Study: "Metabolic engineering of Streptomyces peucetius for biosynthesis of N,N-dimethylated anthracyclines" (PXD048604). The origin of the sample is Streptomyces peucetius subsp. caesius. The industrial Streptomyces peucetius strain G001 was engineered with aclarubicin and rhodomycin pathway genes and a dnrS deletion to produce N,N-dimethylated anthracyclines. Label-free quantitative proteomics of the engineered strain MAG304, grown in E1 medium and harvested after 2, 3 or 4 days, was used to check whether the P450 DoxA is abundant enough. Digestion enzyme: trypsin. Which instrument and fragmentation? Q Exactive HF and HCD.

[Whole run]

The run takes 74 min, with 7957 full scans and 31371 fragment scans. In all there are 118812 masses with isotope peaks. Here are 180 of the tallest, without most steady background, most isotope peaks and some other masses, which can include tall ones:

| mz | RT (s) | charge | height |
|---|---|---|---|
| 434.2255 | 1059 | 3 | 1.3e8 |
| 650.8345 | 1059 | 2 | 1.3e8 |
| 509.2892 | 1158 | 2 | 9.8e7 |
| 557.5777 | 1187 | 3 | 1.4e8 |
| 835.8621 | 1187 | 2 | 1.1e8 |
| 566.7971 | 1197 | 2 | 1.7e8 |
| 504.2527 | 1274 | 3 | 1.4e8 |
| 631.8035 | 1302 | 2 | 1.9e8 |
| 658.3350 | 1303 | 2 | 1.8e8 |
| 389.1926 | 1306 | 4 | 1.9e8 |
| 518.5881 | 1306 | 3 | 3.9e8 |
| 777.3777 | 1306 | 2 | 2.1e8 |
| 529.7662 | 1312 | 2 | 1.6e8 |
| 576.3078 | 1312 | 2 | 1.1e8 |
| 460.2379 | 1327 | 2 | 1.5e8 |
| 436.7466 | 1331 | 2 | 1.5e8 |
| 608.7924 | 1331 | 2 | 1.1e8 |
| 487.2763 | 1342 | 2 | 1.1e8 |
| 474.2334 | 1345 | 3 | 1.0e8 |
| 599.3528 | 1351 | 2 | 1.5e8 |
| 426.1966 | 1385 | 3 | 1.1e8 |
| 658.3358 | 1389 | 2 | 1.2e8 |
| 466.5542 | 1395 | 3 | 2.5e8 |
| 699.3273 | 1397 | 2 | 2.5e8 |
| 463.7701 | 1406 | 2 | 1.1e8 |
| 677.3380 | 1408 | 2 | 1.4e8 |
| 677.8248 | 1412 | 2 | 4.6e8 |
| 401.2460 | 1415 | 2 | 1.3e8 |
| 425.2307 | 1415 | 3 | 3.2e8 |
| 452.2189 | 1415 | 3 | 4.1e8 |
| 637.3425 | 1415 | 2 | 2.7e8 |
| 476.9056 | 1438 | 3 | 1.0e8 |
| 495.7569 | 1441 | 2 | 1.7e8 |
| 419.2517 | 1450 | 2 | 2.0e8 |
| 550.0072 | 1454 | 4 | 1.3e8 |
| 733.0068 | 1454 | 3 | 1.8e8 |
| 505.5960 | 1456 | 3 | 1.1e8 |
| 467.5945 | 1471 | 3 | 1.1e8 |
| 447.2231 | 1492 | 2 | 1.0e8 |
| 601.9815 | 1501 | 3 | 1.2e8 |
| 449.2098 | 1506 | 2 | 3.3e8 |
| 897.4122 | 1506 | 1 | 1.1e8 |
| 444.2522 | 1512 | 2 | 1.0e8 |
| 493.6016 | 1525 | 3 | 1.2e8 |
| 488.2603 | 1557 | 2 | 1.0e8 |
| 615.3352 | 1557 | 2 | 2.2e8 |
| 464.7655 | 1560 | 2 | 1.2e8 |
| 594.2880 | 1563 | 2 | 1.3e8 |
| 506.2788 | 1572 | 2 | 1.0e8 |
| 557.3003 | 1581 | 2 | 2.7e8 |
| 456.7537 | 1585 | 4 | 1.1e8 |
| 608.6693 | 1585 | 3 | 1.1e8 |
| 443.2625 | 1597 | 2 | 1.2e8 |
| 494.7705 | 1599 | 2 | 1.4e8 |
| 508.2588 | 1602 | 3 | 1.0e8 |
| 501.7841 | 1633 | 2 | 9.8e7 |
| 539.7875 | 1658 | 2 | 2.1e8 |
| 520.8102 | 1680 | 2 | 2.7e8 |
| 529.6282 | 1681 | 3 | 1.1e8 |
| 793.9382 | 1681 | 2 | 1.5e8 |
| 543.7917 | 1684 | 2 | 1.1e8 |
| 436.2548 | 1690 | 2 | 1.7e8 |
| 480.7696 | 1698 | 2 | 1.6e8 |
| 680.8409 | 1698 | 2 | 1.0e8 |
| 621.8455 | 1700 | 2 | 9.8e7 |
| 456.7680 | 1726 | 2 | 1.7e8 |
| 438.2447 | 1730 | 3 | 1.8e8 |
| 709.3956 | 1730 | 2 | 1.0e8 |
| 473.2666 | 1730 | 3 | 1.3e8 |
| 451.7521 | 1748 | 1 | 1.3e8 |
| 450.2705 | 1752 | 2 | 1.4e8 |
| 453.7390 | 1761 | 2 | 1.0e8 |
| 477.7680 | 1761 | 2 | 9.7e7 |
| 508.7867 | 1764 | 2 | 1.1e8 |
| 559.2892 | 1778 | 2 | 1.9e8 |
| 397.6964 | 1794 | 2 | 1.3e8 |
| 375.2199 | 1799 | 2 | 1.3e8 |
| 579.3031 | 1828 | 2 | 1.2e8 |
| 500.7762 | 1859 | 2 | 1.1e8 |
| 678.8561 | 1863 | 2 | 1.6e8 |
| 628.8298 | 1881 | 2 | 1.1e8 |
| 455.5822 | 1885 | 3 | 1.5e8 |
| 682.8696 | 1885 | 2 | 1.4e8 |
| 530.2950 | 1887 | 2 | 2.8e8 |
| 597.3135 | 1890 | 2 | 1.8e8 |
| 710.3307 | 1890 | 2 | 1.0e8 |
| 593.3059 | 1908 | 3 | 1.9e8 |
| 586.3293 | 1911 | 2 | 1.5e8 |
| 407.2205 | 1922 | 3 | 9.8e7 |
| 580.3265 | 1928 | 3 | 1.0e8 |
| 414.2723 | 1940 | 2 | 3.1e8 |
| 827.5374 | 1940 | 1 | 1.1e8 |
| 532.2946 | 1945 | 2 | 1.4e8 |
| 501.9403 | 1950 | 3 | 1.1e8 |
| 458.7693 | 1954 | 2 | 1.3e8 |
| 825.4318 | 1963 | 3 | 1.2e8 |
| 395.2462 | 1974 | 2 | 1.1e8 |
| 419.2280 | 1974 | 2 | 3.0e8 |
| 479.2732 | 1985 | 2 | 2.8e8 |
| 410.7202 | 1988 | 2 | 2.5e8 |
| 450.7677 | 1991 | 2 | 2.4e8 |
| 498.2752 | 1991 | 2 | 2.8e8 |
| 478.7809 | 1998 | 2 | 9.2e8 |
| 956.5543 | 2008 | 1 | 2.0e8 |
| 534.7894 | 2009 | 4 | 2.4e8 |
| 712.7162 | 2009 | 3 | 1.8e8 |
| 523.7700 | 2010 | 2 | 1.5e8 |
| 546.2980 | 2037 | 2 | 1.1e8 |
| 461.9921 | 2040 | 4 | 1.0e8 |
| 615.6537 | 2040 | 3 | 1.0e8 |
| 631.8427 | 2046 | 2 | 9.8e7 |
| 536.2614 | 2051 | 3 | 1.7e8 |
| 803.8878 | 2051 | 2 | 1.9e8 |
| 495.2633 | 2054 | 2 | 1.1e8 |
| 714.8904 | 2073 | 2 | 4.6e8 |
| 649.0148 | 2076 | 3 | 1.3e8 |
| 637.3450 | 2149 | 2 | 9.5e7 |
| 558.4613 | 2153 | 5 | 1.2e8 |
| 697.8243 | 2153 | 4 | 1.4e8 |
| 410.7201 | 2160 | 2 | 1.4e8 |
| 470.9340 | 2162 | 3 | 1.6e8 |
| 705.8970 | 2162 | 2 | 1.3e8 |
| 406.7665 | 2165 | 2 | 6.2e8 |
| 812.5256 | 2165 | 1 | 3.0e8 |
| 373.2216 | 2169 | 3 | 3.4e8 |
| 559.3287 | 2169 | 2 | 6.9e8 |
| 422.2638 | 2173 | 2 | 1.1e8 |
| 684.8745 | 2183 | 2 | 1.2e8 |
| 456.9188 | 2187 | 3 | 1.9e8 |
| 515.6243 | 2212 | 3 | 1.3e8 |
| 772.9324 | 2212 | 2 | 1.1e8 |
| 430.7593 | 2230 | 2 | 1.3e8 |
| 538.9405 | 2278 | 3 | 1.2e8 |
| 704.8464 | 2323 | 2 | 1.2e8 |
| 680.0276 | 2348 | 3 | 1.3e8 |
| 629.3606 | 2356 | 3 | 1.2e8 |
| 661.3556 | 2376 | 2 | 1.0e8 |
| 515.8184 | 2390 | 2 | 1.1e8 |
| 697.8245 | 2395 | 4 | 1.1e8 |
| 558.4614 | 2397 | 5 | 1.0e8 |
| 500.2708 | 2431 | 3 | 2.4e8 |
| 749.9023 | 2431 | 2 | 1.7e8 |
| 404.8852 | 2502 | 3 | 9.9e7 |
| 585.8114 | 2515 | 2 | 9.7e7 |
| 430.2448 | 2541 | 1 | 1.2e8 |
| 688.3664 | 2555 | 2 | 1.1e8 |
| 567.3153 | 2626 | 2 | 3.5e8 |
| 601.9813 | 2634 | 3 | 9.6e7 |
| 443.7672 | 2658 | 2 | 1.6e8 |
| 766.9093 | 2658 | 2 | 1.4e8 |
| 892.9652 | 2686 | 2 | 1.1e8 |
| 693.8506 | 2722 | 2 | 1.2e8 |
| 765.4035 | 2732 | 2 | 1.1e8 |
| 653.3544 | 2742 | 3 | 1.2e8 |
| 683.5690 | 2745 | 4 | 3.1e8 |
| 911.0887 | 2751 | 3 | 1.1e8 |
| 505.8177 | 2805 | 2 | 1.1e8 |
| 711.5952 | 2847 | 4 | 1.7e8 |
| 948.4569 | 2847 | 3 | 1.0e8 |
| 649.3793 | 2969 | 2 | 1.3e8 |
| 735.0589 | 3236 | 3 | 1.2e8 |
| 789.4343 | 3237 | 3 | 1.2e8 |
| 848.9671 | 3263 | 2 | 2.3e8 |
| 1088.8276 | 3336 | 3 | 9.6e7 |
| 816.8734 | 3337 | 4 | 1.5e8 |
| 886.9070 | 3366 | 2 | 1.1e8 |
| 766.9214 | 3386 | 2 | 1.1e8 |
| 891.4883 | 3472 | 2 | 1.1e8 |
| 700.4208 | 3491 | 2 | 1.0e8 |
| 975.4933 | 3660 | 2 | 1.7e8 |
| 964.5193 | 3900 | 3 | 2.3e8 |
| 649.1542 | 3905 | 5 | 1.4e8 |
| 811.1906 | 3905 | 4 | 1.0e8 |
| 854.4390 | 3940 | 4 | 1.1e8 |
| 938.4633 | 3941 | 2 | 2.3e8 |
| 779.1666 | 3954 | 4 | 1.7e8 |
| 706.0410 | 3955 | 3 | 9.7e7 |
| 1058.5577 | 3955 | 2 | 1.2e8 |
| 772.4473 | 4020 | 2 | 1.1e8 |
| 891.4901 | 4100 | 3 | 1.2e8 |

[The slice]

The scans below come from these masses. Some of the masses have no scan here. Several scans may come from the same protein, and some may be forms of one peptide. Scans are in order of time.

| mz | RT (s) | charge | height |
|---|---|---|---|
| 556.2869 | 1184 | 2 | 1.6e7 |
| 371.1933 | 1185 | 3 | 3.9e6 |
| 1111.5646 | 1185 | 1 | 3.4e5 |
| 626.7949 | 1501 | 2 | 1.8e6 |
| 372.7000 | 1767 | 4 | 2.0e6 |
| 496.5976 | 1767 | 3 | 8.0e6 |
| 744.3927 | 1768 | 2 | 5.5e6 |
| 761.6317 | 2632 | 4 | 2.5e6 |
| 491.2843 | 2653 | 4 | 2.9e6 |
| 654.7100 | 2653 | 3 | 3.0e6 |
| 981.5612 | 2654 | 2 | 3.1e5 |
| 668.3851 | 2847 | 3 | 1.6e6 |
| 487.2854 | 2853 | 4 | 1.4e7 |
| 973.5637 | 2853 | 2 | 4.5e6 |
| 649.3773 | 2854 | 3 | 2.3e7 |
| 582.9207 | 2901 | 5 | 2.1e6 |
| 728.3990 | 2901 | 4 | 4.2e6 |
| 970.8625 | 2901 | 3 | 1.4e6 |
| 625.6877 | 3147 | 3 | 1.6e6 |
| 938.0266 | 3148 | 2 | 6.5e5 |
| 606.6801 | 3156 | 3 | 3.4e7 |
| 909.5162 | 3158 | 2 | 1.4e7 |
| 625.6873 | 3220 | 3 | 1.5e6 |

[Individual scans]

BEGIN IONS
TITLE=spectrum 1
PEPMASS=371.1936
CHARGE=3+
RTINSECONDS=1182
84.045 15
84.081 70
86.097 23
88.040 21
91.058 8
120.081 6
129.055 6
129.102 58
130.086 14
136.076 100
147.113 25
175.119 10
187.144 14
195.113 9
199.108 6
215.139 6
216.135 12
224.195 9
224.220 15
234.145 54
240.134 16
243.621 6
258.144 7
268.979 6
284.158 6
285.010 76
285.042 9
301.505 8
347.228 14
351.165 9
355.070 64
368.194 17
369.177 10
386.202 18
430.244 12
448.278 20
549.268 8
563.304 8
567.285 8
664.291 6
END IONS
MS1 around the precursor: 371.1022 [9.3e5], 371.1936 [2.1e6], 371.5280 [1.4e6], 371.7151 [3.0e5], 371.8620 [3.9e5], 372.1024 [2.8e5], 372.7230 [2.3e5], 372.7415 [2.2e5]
Best hit: KEQYDTLSK
ID confidence: 99%
Source protein: Iron-siderophore ABC transporter substrate-binding protein (OGH68_30810, A0ABY6IEI3)
Fragment annotation: 147.113 (y1 +K), 234.145 (y2 +S), 347.228 (y3 +L), 448.278 (y4 +T), 563.304 (y5 +D), 258.144 (b2 +KE), 386.202 (b3 +Q), 549.268 (b4 +Y), 664.291 (b5 +D), 129.102 (y1-18), 130.086 (y1-17), 216.135 (y2-18), 240.134 (b2-18), 368.194 (b3-18), 369.177 (b3-17), 187.144 (TL-28 internal), 215.139 (TL internal), 84.045 (imm(E-18)), 84.081 (imm(K-17)), 86.097 (imm(L/I)), 88.040 (imm(D)), 136.076 (imm(Y))

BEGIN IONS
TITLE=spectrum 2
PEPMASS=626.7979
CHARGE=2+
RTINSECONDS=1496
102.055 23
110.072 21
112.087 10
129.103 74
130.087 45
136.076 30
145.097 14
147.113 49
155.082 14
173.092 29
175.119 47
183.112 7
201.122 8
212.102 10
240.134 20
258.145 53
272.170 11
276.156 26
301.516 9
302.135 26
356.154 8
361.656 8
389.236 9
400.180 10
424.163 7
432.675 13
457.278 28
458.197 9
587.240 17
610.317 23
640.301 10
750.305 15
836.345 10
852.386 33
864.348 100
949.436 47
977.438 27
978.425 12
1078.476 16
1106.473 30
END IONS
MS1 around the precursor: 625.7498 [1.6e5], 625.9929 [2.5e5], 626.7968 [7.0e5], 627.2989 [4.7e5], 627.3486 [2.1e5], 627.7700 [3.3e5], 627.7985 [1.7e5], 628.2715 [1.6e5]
Best hit: GERDEYNIEK
ID confidence: 99%
Source protein: Iron-siderophore ABC transporter substrate-binding protein (OGH68_30810, A0ABY6IEI3)
Fragment annotation: 147.113 (y1 +K), 276.156 (y2 +E), 389.236 (y3 +I), 458.197 (b4), 587.240 (b5 +E), 750.305 (b6 +Y), 864.348 (b7 +N), 432.675 (b7^2), 977.438 (b8 +I), 1106.473 (b9 +E), 129.103 (y1-18), 130.087 (y1-17), 258.145 (y2-18), 424.163 (b7-17^2), 949.436 (a8), 1078.476 (a9), 102.055 (imm(E)), 112.087 (imm(R-17)), 136.076 (imm(Y))

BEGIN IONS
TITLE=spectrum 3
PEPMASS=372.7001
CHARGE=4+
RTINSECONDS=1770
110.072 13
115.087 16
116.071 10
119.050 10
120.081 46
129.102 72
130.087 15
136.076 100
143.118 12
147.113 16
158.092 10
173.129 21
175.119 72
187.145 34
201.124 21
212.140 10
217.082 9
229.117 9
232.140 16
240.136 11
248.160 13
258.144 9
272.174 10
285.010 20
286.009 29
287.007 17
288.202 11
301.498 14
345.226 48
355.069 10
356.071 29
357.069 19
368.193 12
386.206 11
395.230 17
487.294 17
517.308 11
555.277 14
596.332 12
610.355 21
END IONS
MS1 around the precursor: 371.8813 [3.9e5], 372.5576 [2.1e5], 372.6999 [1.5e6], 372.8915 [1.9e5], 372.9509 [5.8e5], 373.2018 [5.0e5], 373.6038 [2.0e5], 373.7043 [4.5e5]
Compared with scan 1, this peptide measures about 376.21 Da heavier. Shared peaks include that scan's b2, b3 and y1. Moved by the same mass: that scan's y2 to 610.355 (y5 here).
Best hit: KEQYDTLSKFTK
ID confidence: 99%
Source protein: Iron-siderophore ABC transporter substrate-binding protein (OGH68_30810, A0ABY6IEI3)
Fragment annotation: 147.113 (y1 +K), 248.160 (y2 +T), 395.230 (y3 +F), 610.355 (y5 +SK), 368.193 (y9^3), 258.144 (b2 +KE), 386.206 (b3 +Q), 129.102 (y1-18), 130.087 (y1-17), 116.071 (y2-17^2), 240.136 (b2-18), 120.081 (imm(F)), 136.076 (imm(Y))

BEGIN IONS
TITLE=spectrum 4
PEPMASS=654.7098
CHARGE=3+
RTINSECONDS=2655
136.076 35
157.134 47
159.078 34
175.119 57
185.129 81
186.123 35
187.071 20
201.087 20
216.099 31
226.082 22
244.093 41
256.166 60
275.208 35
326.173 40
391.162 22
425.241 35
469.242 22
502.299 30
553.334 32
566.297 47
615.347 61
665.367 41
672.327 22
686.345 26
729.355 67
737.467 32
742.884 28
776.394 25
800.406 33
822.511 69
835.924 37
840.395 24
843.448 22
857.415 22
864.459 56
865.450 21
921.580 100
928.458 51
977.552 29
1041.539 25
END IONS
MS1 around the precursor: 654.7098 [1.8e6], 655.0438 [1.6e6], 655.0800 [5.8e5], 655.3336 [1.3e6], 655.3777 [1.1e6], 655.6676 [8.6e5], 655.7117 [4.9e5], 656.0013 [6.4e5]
Best hit: IAALKPDLVIAQYSGM[+15.9949]KK
ID confidence: 99%
Source protein: Iron-siderophore ABC transporter substrate-binding protein (OGH68_30810, A0ABY6IEI3)
Fragment annotation: 275.208 (y2 +KK), 566.297 (y5 +SGM[+15.9949]), 729.355 (y6 +Y), 857.415 (y7 +Q), 928.458 (y8 +A), 1041.539 (y9 +I), 185.129 (b2 +IA), 256.166 (b3 +A), 822.511 (b8), 921.580 (b9 +V), 502.299 (y5-64), 665.367 (y6-64), 840.395 (y7-17), 864.459 (y8-64), 157.134 (a2), 326.173 (PDL internal), 425.241 (PDLV internal), 136.076 (imm(Y))

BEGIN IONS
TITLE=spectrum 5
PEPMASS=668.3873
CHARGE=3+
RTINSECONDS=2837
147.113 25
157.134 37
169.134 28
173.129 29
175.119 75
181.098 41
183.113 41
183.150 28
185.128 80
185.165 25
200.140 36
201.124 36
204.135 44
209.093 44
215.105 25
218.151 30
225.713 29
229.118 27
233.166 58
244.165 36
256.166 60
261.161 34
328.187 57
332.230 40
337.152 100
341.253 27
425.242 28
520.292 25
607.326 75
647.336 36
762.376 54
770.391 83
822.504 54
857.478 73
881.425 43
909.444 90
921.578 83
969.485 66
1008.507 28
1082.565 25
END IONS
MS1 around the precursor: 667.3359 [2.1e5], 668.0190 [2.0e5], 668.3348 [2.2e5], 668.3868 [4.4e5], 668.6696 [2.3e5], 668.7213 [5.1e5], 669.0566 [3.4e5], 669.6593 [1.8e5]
Relative to scan 4, the neutral mass is about 41.03 Da heavier. Shared peaks include that scan's b2, b3, b8 and b9. Shifted by that mass: that scan's y5 to 607.326, y6 to 770.391, y8 to 969.485, y9 to 1082.565.
Best hit: IAALKPDLVIAQYSGMK[+57.0215]K
ID confidence: 60%
Alternative assignments: IAALKPDLVIAQYSGMKK[+57.0215] - 15%
Positional isomers that this scan does not fully resolve.
Source protein: Iron-siderophore ABC transporter substrate-binding protein (OGH68_30810, A0ABY6IEI3), if the peptide is right
Fragment annotation, assuming the first: 147.113 (y1 +K), 332.230 (y2 +K[+57.0215]), 520.292 (y4 +GM), 607.326 (y5 +S), 770.391 (y6 +Y), 969.485 (y8 +AQ), 1082.565 (y9 +I), 185.128 (b2 +IA), 256.166 (b3 +A), 822.504 (b8), 921.578 (b9 +V), 881.425 (y7-17), 157.134 (a2), 328.187 (DLV internal), 425.242 (PDLV internal)

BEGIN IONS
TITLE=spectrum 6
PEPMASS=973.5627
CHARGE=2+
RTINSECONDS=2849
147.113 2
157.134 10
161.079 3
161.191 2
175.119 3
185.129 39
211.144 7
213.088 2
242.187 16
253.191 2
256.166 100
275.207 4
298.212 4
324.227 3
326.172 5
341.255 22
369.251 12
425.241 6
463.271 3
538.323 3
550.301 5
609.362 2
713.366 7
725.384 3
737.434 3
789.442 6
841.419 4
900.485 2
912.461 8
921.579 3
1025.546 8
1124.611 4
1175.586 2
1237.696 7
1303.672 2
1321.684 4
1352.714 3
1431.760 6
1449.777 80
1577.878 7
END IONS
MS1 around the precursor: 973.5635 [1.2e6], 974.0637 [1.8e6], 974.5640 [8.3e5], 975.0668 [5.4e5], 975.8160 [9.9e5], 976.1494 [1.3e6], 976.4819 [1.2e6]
Compared with scan 4, the neutral mass is about 16.00 Da lighter. The peaks in common include that scan's b2, b3, b9 and y2. Moved by the same mass: scan 4's y5 to 550.301, y6 to 713.366, y7 to 841.419, y8 to 912.461, y9 to 1025.546.
Best hit: IAALKPDLVIAQYSGMKK
ID confidence: 99%
Source protein: Iron-siderophore ABC transporter substrate-binding protein (OGH68_30810, A0ABY6IEI3)
Fragment annotation: 147.113 (y1 +K), 275.207 (y2 +K), 463.271 (y4 +GM), 550.301 (y5 +S), 713.366 (y6 +Y), 841.419 (y7 +Q), 912.461 (y8 +A), 1025.546 (y9 +I), 1124.611 (y10 +V), 1237.696 (y11 +L), 1352.714 (y12 +D), 1449.777 (y13 +P), 725.384 (y13^2), 1577.878 (y14 +K), 789.442 (y14^2), 185.129 (b2 +IA), 256.166 (b3 +A), 369.251 (b4 +L), 921.579 (b9), 1431.760 (y13-18), 157.134 (a2), 341.255 (a4), 213.088 (PD internal), 242.187 (LK internal), 326.172 (PDL internal), 425.241 (PDLV internal), 538.323 (PDLVI internal), 609.362 (PDLVIA internal)

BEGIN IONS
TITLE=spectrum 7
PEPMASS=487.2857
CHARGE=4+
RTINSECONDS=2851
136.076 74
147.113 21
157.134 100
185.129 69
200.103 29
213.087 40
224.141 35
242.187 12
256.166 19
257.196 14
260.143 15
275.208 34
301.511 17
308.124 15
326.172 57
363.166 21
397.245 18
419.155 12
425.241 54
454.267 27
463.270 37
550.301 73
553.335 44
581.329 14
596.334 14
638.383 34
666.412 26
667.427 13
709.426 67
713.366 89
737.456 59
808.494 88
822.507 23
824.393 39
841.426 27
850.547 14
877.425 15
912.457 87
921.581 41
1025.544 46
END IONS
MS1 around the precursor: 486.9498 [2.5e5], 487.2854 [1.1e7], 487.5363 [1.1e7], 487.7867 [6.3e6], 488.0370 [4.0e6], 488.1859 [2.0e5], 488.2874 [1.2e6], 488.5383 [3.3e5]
The same neutral mass as scan 6, at another charge and at about the same time. Recurring here: that scan's y1, y2, y4, y5, y6, y7, y8 and y9.
Best hit: IAALKPDLVIAQYSGMKK
ID confidence: 99%
Source protein: Iron-siderophore ABC transporter substrate-binding protein (OGH68_30810, A0ABY6IEI3)
Fragment annotation: 147.113 (y1 +K), 275.208 (y2 +K), 463.270 (y4 +GM), 550.301 (y5 +S), 713.366 (y6 +Y), 841.426 (y7 +Q), 912.457 (y8 +A), 1025.544 (y9 +I), 185.129 (b2 +IA), 256.166 (b3 +A), 709.426 (b7), 822.507 (b8 +L), 921.581 (b9 +V), 257.196 (y2-18), 824.393 (y7-17), 157.134 (a2), 200.103 (AQ internal), 213.087 (PD internal), 242.187 (LK internal), 260.143 (MK internal), 308.124 (YSG internal), 326.172 (PDL internal), 363.166 (AQY internal), 425.241 (PDLV internal), 454.267 (LKPD internal), 136.076 (imm(Y))

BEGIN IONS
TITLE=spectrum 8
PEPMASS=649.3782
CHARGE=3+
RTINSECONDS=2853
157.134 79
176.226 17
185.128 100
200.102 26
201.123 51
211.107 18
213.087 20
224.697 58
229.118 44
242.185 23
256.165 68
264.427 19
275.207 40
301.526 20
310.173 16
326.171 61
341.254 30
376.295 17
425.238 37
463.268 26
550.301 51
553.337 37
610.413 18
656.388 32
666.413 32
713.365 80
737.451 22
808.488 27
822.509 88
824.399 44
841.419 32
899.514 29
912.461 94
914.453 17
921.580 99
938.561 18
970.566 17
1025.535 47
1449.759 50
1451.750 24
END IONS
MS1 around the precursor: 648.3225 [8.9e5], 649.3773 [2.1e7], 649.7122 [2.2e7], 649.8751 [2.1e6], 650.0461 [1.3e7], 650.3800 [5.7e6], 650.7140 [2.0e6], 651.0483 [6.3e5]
The same neutral mass as scan 7, at another charge and at about the same time. Shared peaks include scan 7's b9, y2, y4, y5, y6, y7, y8 and y9.
Best hit: IAALKPDLVIAQYSGMKK
ID confidence: 99%
Source protein: Iron-siderophore ABC transporter substrate-binding protein (OGH68_30810, A0ABY6IEI3)
Fragment annotation: 275.207 (y2 +KK), 463.268 (y4 +GM), 550.301 (y5 +S), 713.365 (y6 +Y), 841.419 (y7 +Q), 912.461 (y8 +A), 1025.535 (y9 +I), 1449.759 (y13), 185.128 (b2 +IA), 256.165 (b3 +A), 822.509 (b8), 921.580 (b9 +V), 824.399 (y7-17), 157.134 (a2), 200.102 (AQ internal), 201.123 (DL-28 internal), 213.087 (PD internal), 229.118 (DL internal), 242.185 (LK internal), 326.171 (PDL internal), 425.238 (PDLV internal)

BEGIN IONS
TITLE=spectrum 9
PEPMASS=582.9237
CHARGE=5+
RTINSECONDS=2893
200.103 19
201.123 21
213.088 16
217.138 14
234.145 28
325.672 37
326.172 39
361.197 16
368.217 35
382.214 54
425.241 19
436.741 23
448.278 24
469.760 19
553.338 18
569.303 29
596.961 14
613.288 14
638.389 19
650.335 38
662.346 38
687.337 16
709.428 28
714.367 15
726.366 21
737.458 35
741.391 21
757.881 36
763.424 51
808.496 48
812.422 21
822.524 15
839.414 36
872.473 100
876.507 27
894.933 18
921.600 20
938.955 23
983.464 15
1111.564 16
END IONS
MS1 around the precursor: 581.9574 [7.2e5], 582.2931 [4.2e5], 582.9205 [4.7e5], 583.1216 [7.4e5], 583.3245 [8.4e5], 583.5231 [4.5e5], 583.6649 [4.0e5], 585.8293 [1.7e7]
Relative to scan 7, this peptide measures about 964.47 Da heavier. Recurring here: that scan's b7 and b8. Moved by the same mass: scan 7's y1 to 1111.564 (y9 here).
Best hit: IAALKPDLVIAQYSGMKKEQYDTLSK
ID confidence: 90%
Source protein: Iron-siderophore ABC transporter substrate-binding protein (OGH68_30810, A0ABY6IEI3)
Fragment annotation: 234.145 (y2 +SK), 448.278 (y4 +TL), 726.366 (y6 +YD), 983.464 (y8 +EQ), 1111.564 (y9 +K), 714.367 (y12^2 +GMK), 757.881 (y13^2 +S), 839.414 (y14^2 +Y), 938.955 (y16^2 +AQ), 709.428 (b7), 822.524 (b8 +L), 894.933 (y15-17^2), 326.172 (PDL internal), 425.241 (PDLV internal)

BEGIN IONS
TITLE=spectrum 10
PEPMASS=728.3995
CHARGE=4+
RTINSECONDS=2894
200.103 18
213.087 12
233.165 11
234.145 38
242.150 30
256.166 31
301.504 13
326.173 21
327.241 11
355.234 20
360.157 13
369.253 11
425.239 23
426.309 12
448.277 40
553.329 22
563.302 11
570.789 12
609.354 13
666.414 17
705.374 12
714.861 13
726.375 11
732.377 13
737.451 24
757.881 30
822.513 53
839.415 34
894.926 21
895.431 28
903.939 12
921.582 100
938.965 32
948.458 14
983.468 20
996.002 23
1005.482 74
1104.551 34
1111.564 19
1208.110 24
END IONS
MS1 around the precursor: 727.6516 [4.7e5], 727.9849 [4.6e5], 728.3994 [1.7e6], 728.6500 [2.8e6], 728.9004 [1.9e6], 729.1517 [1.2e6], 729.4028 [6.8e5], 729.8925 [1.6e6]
The same neutral mass as scan 9, at another charge and at about the same time. Shared peaks include that scan's y2, y4, y6, y8, y9, y13^2, y14^2 and y16^2.
Best hit: IAALKPDLVIAQYSGMKKEQYDTLSK
ID confidence: 99%
Source protein: Iron-siderophore ABC transporter substrate-binding protein (OGH68_30810, A0ABY6IEI3)
Fragment annotation: 234.145 (y2 +SK), 448.277 (y4 +TL), 563.302 (y5 +D), 726.375 (y6 +Y), 983.468 (y8 +EQ), 1111.564 (y9 +K), 757.881 (y13^2), 839.415 (y14^2 +Y), 938.965 (y16^2 +AQ), 256.166 (b3 +IAA), 369.253 (b4 +L), 822.513 (b8), 921.582 (b9 +V), 894.926 (y15-17^2), 200.103 (AQ internal), 213.087 (PD internal), 326.173 (PDL internal), 425.239 (PDLV internal), 895.431 (y15-17^2 isotope)

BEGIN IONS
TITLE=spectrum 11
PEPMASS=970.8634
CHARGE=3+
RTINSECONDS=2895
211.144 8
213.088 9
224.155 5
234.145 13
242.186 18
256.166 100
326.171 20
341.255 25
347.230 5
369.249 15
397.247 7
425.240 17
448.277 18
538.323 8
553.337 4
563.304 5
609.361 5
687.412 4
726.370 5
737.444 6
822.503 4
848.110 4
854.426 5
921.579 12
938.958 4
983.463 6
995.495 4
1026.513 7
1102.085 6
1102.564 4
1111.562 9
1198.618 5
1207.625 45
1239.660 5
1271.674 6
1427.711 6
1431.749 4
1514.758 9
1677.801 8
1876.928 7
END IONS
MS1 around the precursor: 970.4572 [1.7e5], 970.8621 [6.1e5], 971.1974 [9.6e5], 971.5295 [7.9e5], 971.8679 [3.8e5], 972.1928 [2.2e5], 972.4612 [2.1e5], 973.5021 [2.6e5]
Same neutral mass as scan 10, in a different charge state and at about the same time. The peaks in common include that scan's b9, y2, y4, y5, y6, y8, y9 and y16^2.
Best hit: IAALKPDLVIAQYSGMKKEQYDTLSK
ID confidence: 99%
Source protein: Iron-siderophore ABC transporter substrate-binding protein (OGH68_30810, A0ABY6IEI3)
Fragment annotation: 234.145 (y2 +SK), 347.230 (y3 +L), 448.277 (y4 +T), 563.304 (y5 +D), 726.370 (y6 +Y), 854.426 (y7 +Q), 983.463 (y8 +E), 1111.562 (y9 +K), 1239.660 (y10 +K), 1427.711 (y12 +GM), 1514.758 (y13 +S), 1677.801 (y14 +Y), 1876.928 (y16 +AQ), 938.958 (y16^2), 995.495 (y17^2 +I), 1207.625 (y21^2), 1271.674 (y22^2 +K), 256.166 (b3 +IAA), 369.249 (b4 +L), 822.503 (b8), 921.579 (b9 +V), 1198.618 (y21-18^2), 341.255 (a4), 213.088 (PD internal), 242.186 (LK internal), 326.171 (PDL internal), 425.240 (PDLV internal), 538.323 (PDLVI internal), 609.361 (PDLVIA internal)

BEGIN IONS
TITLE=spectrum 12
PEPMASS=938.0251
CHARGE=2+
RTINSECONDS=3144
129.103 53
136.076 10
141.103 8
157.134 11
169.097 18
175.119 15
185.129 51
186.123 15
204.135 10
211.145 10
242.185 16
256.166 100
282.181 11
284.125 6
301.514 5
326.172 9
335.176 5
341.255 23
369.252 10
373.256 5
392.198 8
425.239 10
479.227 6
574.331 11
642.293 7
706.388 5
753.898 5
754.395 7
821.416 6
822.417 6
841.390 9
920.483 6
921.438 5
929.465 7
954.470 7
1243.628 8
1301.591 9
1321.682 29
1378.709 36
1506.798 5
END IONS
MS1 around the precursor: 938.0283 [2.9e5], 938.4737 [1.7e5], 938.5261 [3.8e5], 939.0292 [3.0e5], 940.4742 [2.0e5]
Relative to scan 6, this peptide measures about 71.08 Da lighter. Shared peaks include scan 6's b2, b3 and b4. Shifted by that mass: scan 6's y2 to 204.135 (y1 here), y4 to 392.198 (y3 here), y5 to 479.227 (y4 here), y6 to 642.293 (y5 here), y8 to 841.390 (y7 here).
Best hit: IAALKPDLVIAQYSGMK[+57.0215]
ID confidence: 55%
Alternative assignments: IAALKPDLVIAQYSGM[+57.0215]K - 15%
Positional isomers that this scan does not fully resolve.
Source protein: Iron-siderophore ABC transporter substrate-binding protein (OGH68_30810, A0ABY6IEI3), if the peptide is right
Fragment annotation, assuming the first: 204.135 (y1 +K[+57.0215]), 335.176 (y2 +M), 392.198 (y3 +G), 479.227 (y4 +S), 642.293 (y5 +Y), 841.390 (y7 +AQ), 954.470 (y8 +I), 1378.709 (y12), 1506.798 (y13 +K), 753.898 (y13^2), 185.129 (b2 +IA), 256.166 (b3 +A), 369.252 (b4 +L), 186.123 (y1-18), 157.134 (a2), 341.255 (a4), 242.185 (LK internal), 326.172 (PDL internal), 425.239 (PDLV internal), 136.076 (imm(Y)), 754.395 (y13^2 isotope)

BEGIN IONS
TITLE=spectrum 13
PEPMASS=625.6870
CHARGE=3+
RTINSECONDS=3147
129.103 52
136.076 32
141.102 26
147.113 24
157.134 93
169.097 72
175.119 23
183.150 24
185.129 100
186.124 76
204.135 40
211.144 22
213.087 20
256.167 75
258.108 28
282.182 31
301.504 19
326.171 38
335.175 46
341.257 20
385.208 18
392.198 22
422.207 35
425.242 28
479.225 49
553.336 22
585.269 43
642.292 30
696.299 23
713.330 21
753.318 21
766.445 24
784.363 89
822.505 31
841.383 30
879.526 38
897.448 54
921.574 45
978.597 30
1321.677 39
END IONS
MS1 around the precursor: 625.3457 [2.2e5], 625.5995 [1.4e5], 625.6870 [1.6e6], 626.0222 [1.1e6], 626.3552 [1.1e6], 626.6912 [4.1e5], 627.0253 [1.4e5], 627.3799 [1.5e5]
Compared with scan 6, this peptide measures about 71.07 Da lighter. Shared peaks include that scan's b2, b3 and y1.
Best hit: IAALK[+57.0215]PDLVIAQYSGMK
ID confidence: 70%
Source protein: Iron-siderophore ABC transporter substrate-binding protein (OGH68_30810, A0ABY6IEI3), if the peptide is right
Fragment annotation: 147.113 (y1 +K), 335.175 (y3 +GM), 422.207 (y4 +S), 585.269 (y5 +Y), 713.330 (y6 +Q), 784.363 (y7 +A), 897.448 (y8 +I), 1321.677 (y12), 185.129 (b2 +IA), 256.167 (b3 +A), 766.445 (b7), 879.526 (b8 +L), 978.597 (b9 +V), 129.103 (y1-18), 696.299 (y6-17), 157.134 (a2), 213.087 (PD internal), 326.171 (PDL internal), 425.242 (PDLV internal), 136.076 (imm(Y))

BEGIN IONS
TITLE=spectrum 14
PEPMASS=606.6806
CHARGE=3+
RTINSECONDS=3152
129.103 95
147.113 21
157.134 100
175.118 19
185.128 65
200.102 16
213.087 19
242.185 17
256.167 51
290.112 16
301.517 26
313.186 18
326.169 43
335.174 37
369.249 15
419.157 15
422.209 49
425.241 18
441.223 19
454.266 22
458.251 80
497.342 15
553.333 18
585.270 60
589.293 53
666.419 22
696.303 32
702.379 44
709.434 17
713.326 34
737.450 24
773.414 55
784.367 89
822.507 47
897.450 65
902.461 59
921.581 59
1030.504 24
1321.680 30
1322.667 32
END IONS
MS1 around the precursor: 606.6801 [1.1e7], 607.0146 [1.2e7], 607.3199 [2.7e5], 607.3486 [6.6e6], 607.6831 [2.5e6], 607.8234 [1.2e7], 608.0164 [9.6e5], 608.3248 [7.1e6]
Against scan 6, this peptide measures about 128.09 Da lighter. The peaks in common include scan 6's b2, b3, b4, b9 and y1. Moved by the same mass: scan 6's y4 to 335.174 (y3 here), y5 to 422.209 (y4 here), y6 to 585.270 (y5 here), y7 to 713.326 (y6 here), y8 to 784.367 (y7 here).
Best hit: IAALKPDLVIAQYSGMK
ID confidence: 99%
Source protein: Iron-siderophore ABC transporter substrate-binding protein (OGH68_30810, A0ABY6IEI3)
Fragment annotation: 147.113 (y1 +K), 335.174 (y3 +GM), 422.209 (y4 +S), 585.270 (y5 +Y), 713.326 (y6 +Q), 784.367 (y7 +A), 897.450 (y8 +I), 1321.680 (y12), 185.128 (b2 +IA), 256.167 (b3 +A), 369.249 (b4 +L), 497.342 (b5 +K), 709.434 (b7 +PD), 822.507 (b8 +L), 921.581 (b9 +V), 129.103 (y1-18), 696.303 (y6-17), 773.414 (y14-17^2), 157.134 (a2), 200.102 (AQ internal), 213.087 (PD internal), 242.185 (LK internal), 313.186 (IAQ internal), 326.169 (PDL internal), 425.241 (PDLV internal), 454.266 (LKPD internal)

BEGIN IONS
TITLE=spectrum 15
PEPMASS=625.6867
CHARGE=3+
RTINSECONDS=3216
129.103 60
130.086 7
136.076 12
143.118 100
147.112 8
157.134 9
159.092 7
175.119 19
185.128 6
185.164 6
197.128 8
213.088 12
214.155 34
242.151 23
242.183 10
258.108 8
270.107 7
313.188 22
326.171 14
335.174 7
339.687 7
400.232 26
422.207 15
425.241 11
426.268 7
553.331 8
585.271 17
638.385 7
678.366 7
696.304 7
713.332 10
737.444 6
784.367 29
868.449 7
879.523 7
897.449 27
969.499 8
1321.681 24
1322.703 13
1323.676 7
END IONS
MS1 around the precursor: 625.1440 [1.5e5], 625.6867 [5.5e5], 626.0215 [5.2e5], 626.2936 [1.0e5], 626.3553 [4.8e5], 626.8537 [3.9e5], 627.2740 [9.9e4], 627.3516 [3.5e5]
Relative to scan 14, this peptide measures about 57.02 Da heavier. Shared peaks include scan 14's y1, y3, y4, y5, y6, y7, y8 and y12. Moved by the same mass: that scan's b2 to 242.151, b3 to 313.188, b4 to 426.268, b8 to 879.523.
Best hit: [+57.0215]-IAALKPDLVIAQYSGMK
ID confidence: 75%
Source protein: Iron-siderophore ABC transporter substrate-binding protein (OGH68_30810, A0ABY6IEI3), if the peptide is right
Fragment annotation: 147.112 (y1 +K), 335.174 (y3 +GM), 422.207 (y4 +S), 585.271 (y5 +Y), 713.332 (y6 +Q), 784.367 (y7 +A), 897.449 (y8 +I), 1321.681 (y12), 242.151 (b2 +[+57.0215]-IA), 313.188 (b3 +A), 426.268 (b4 +L), 879.523 (b8), 129.103 (y1-18), 130.086 (y1-17), 696.304 (y6-17), 143.118 (a1), 214.155 (a2), 157.134 (AL-28 internal), 185.128 (AL internal), 213.088 (PD internal), 326.171 (PDL internal), 425.241 (PDLV internal), 136.076 (imm(Y))

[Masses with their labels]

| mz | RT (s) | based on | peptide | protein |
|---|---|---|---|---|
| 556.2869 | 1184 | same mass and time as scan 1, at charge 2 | KEQYDTLSK | Iron-siderophore ABC transporter substrate-binding protein (A0ABY6IEI3) |
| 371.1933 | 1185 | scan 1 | KEQYDTLSK | Iron-siderophore ABC transporter substrate-binding protein (A0ABY6IEI3) |
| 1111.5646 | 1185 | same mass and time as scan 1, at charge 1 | KEQYDTLSK | Iron-siderophore ABC transporter substrate-binding protein (A0ABY6IEI3) |
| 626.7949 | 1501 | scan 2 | GERDEYNIEK | Iron-siderophore ABC transporter substrate-binding protein (A0ABY6IEI3) |
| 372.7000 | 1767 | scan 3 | KEQYDTLSKFTK | Iron-siderophore ABC transporter substrate-binding protein (A0ABY6IEI3) |
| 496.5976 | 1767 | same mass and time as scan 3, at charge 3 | KEQYDTLSKFTK | Iron-siderophore ABC transporter substrate-binding protein (A0ABY6IEI3) |
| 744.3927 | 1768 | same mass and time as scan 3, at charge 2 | KEQYDTLSKFTK | Iron-siderophore ABC transporter substrate-binding protein (A0ABY6IEI3) |
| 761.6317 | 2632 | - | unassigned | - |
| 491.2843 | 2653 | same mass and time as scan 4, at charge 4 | IAALKPDLVIAQYSGM[+15.9949]KK | Iron-siderophore ABC transporter substrate-binding protein (A0ABY6IEI3) |
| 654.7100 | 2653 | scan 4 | IAALKPDLVIAQYSGM[+15.9949]KK | Iron-siderophore ABC transporter substrate-binding protein (A0ABY6IEI3) |
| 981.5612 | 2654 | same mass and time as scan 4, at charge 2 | IAALKPDLVIAQYSGM[+15.9949]KK | Iron-siderophore ABC transporter substrate-binding protein (A0ABY6IEI3) |
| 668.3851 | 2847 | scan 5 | IAALKPDLVIAQYSGMK[+57.0215]K (uncertain) | Iron-siderophore ABC transporter substrate-binding protein (A0ABY6IEI3), if the peptide is right |
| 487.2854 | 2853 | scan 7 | IAALKPDLVIAQYSGMKK | Iron-siderophore ABC transporter substrate-binding protein (A0ABY6IEI3) |
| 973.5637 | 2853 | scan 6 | IAALKPDLVIAQYSGMKK | Iron-siderophore ABC transporter substrate-binding protein (A0ABY6IEI3) |
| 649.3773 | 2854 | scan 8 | IAALKPDLVIAQYSGMKK | Iron-siderophore ABC transporter substrate-binding protein (A0ABY6IEI3) |
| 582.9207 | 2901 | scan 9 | IAALKPDLVIAQYSGMKKEQYDTLSK | Iron-siderophore ABC transporter substrate-binding protein (A0ABY6IEI3) |
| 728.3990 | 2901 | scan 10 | IAALKPDLVIAQYSGMKKEQYDTLSK | Iron-siderophore ABC transporter substrate-binding protein (A0ABY6IEI3) |
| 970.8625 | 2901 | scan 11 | IAALKPDLVIAQYSGMKKEQYDTLSK | Iron-siderophore ABC transporter substrate-binding protein (A0ABY6IEI3) |
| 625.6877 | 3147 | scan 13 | IAALK[+57.0215]PDLVIAQYSGMK (uncertain) | Iron-siderophore ABC transporter substrate-binding protein (A0ABY6IEI3), if the peptide is right |
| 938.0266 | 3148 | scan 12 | IAALKPDLVIAQYSGMK[+57.0215] (uncertain) | Iron-siderophore ABC transporter substrate-binding protein (A0ABY6IEI3), if the peptide is right |
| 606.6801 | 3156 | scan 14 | IAALKPDLVIAQYSGMK | Iron-siderophore ABC transporter substrate-binding protein (A0ABY6IEI3) |
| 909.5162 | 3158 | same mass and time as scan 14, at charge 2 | IAALKPDLVIAQYSGMK | Iron-siderophore ABC transporter substrate-binding protein (A0ABY6IEI3) |
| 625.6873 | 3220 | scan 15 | [+57.0215]-IAALKPDLVIAQYSGMK (uncertain) | Iron-siderophore ABC transporter substrate-binding protein (A0ABY6IEI3), if the peptide is right |

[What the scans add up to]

- Scans 1, 2, 3, 4, 6, 7, 8, 9, 10, 11 and 14: 6 peptides of Iron-siderophore ABC transporter substrate-binding protein (OGH68_30810, A0ABY6IEI3). These scans cover residues 123-161 of its 347 residues. Scans 5, 12, 13 and 15 may belong here too.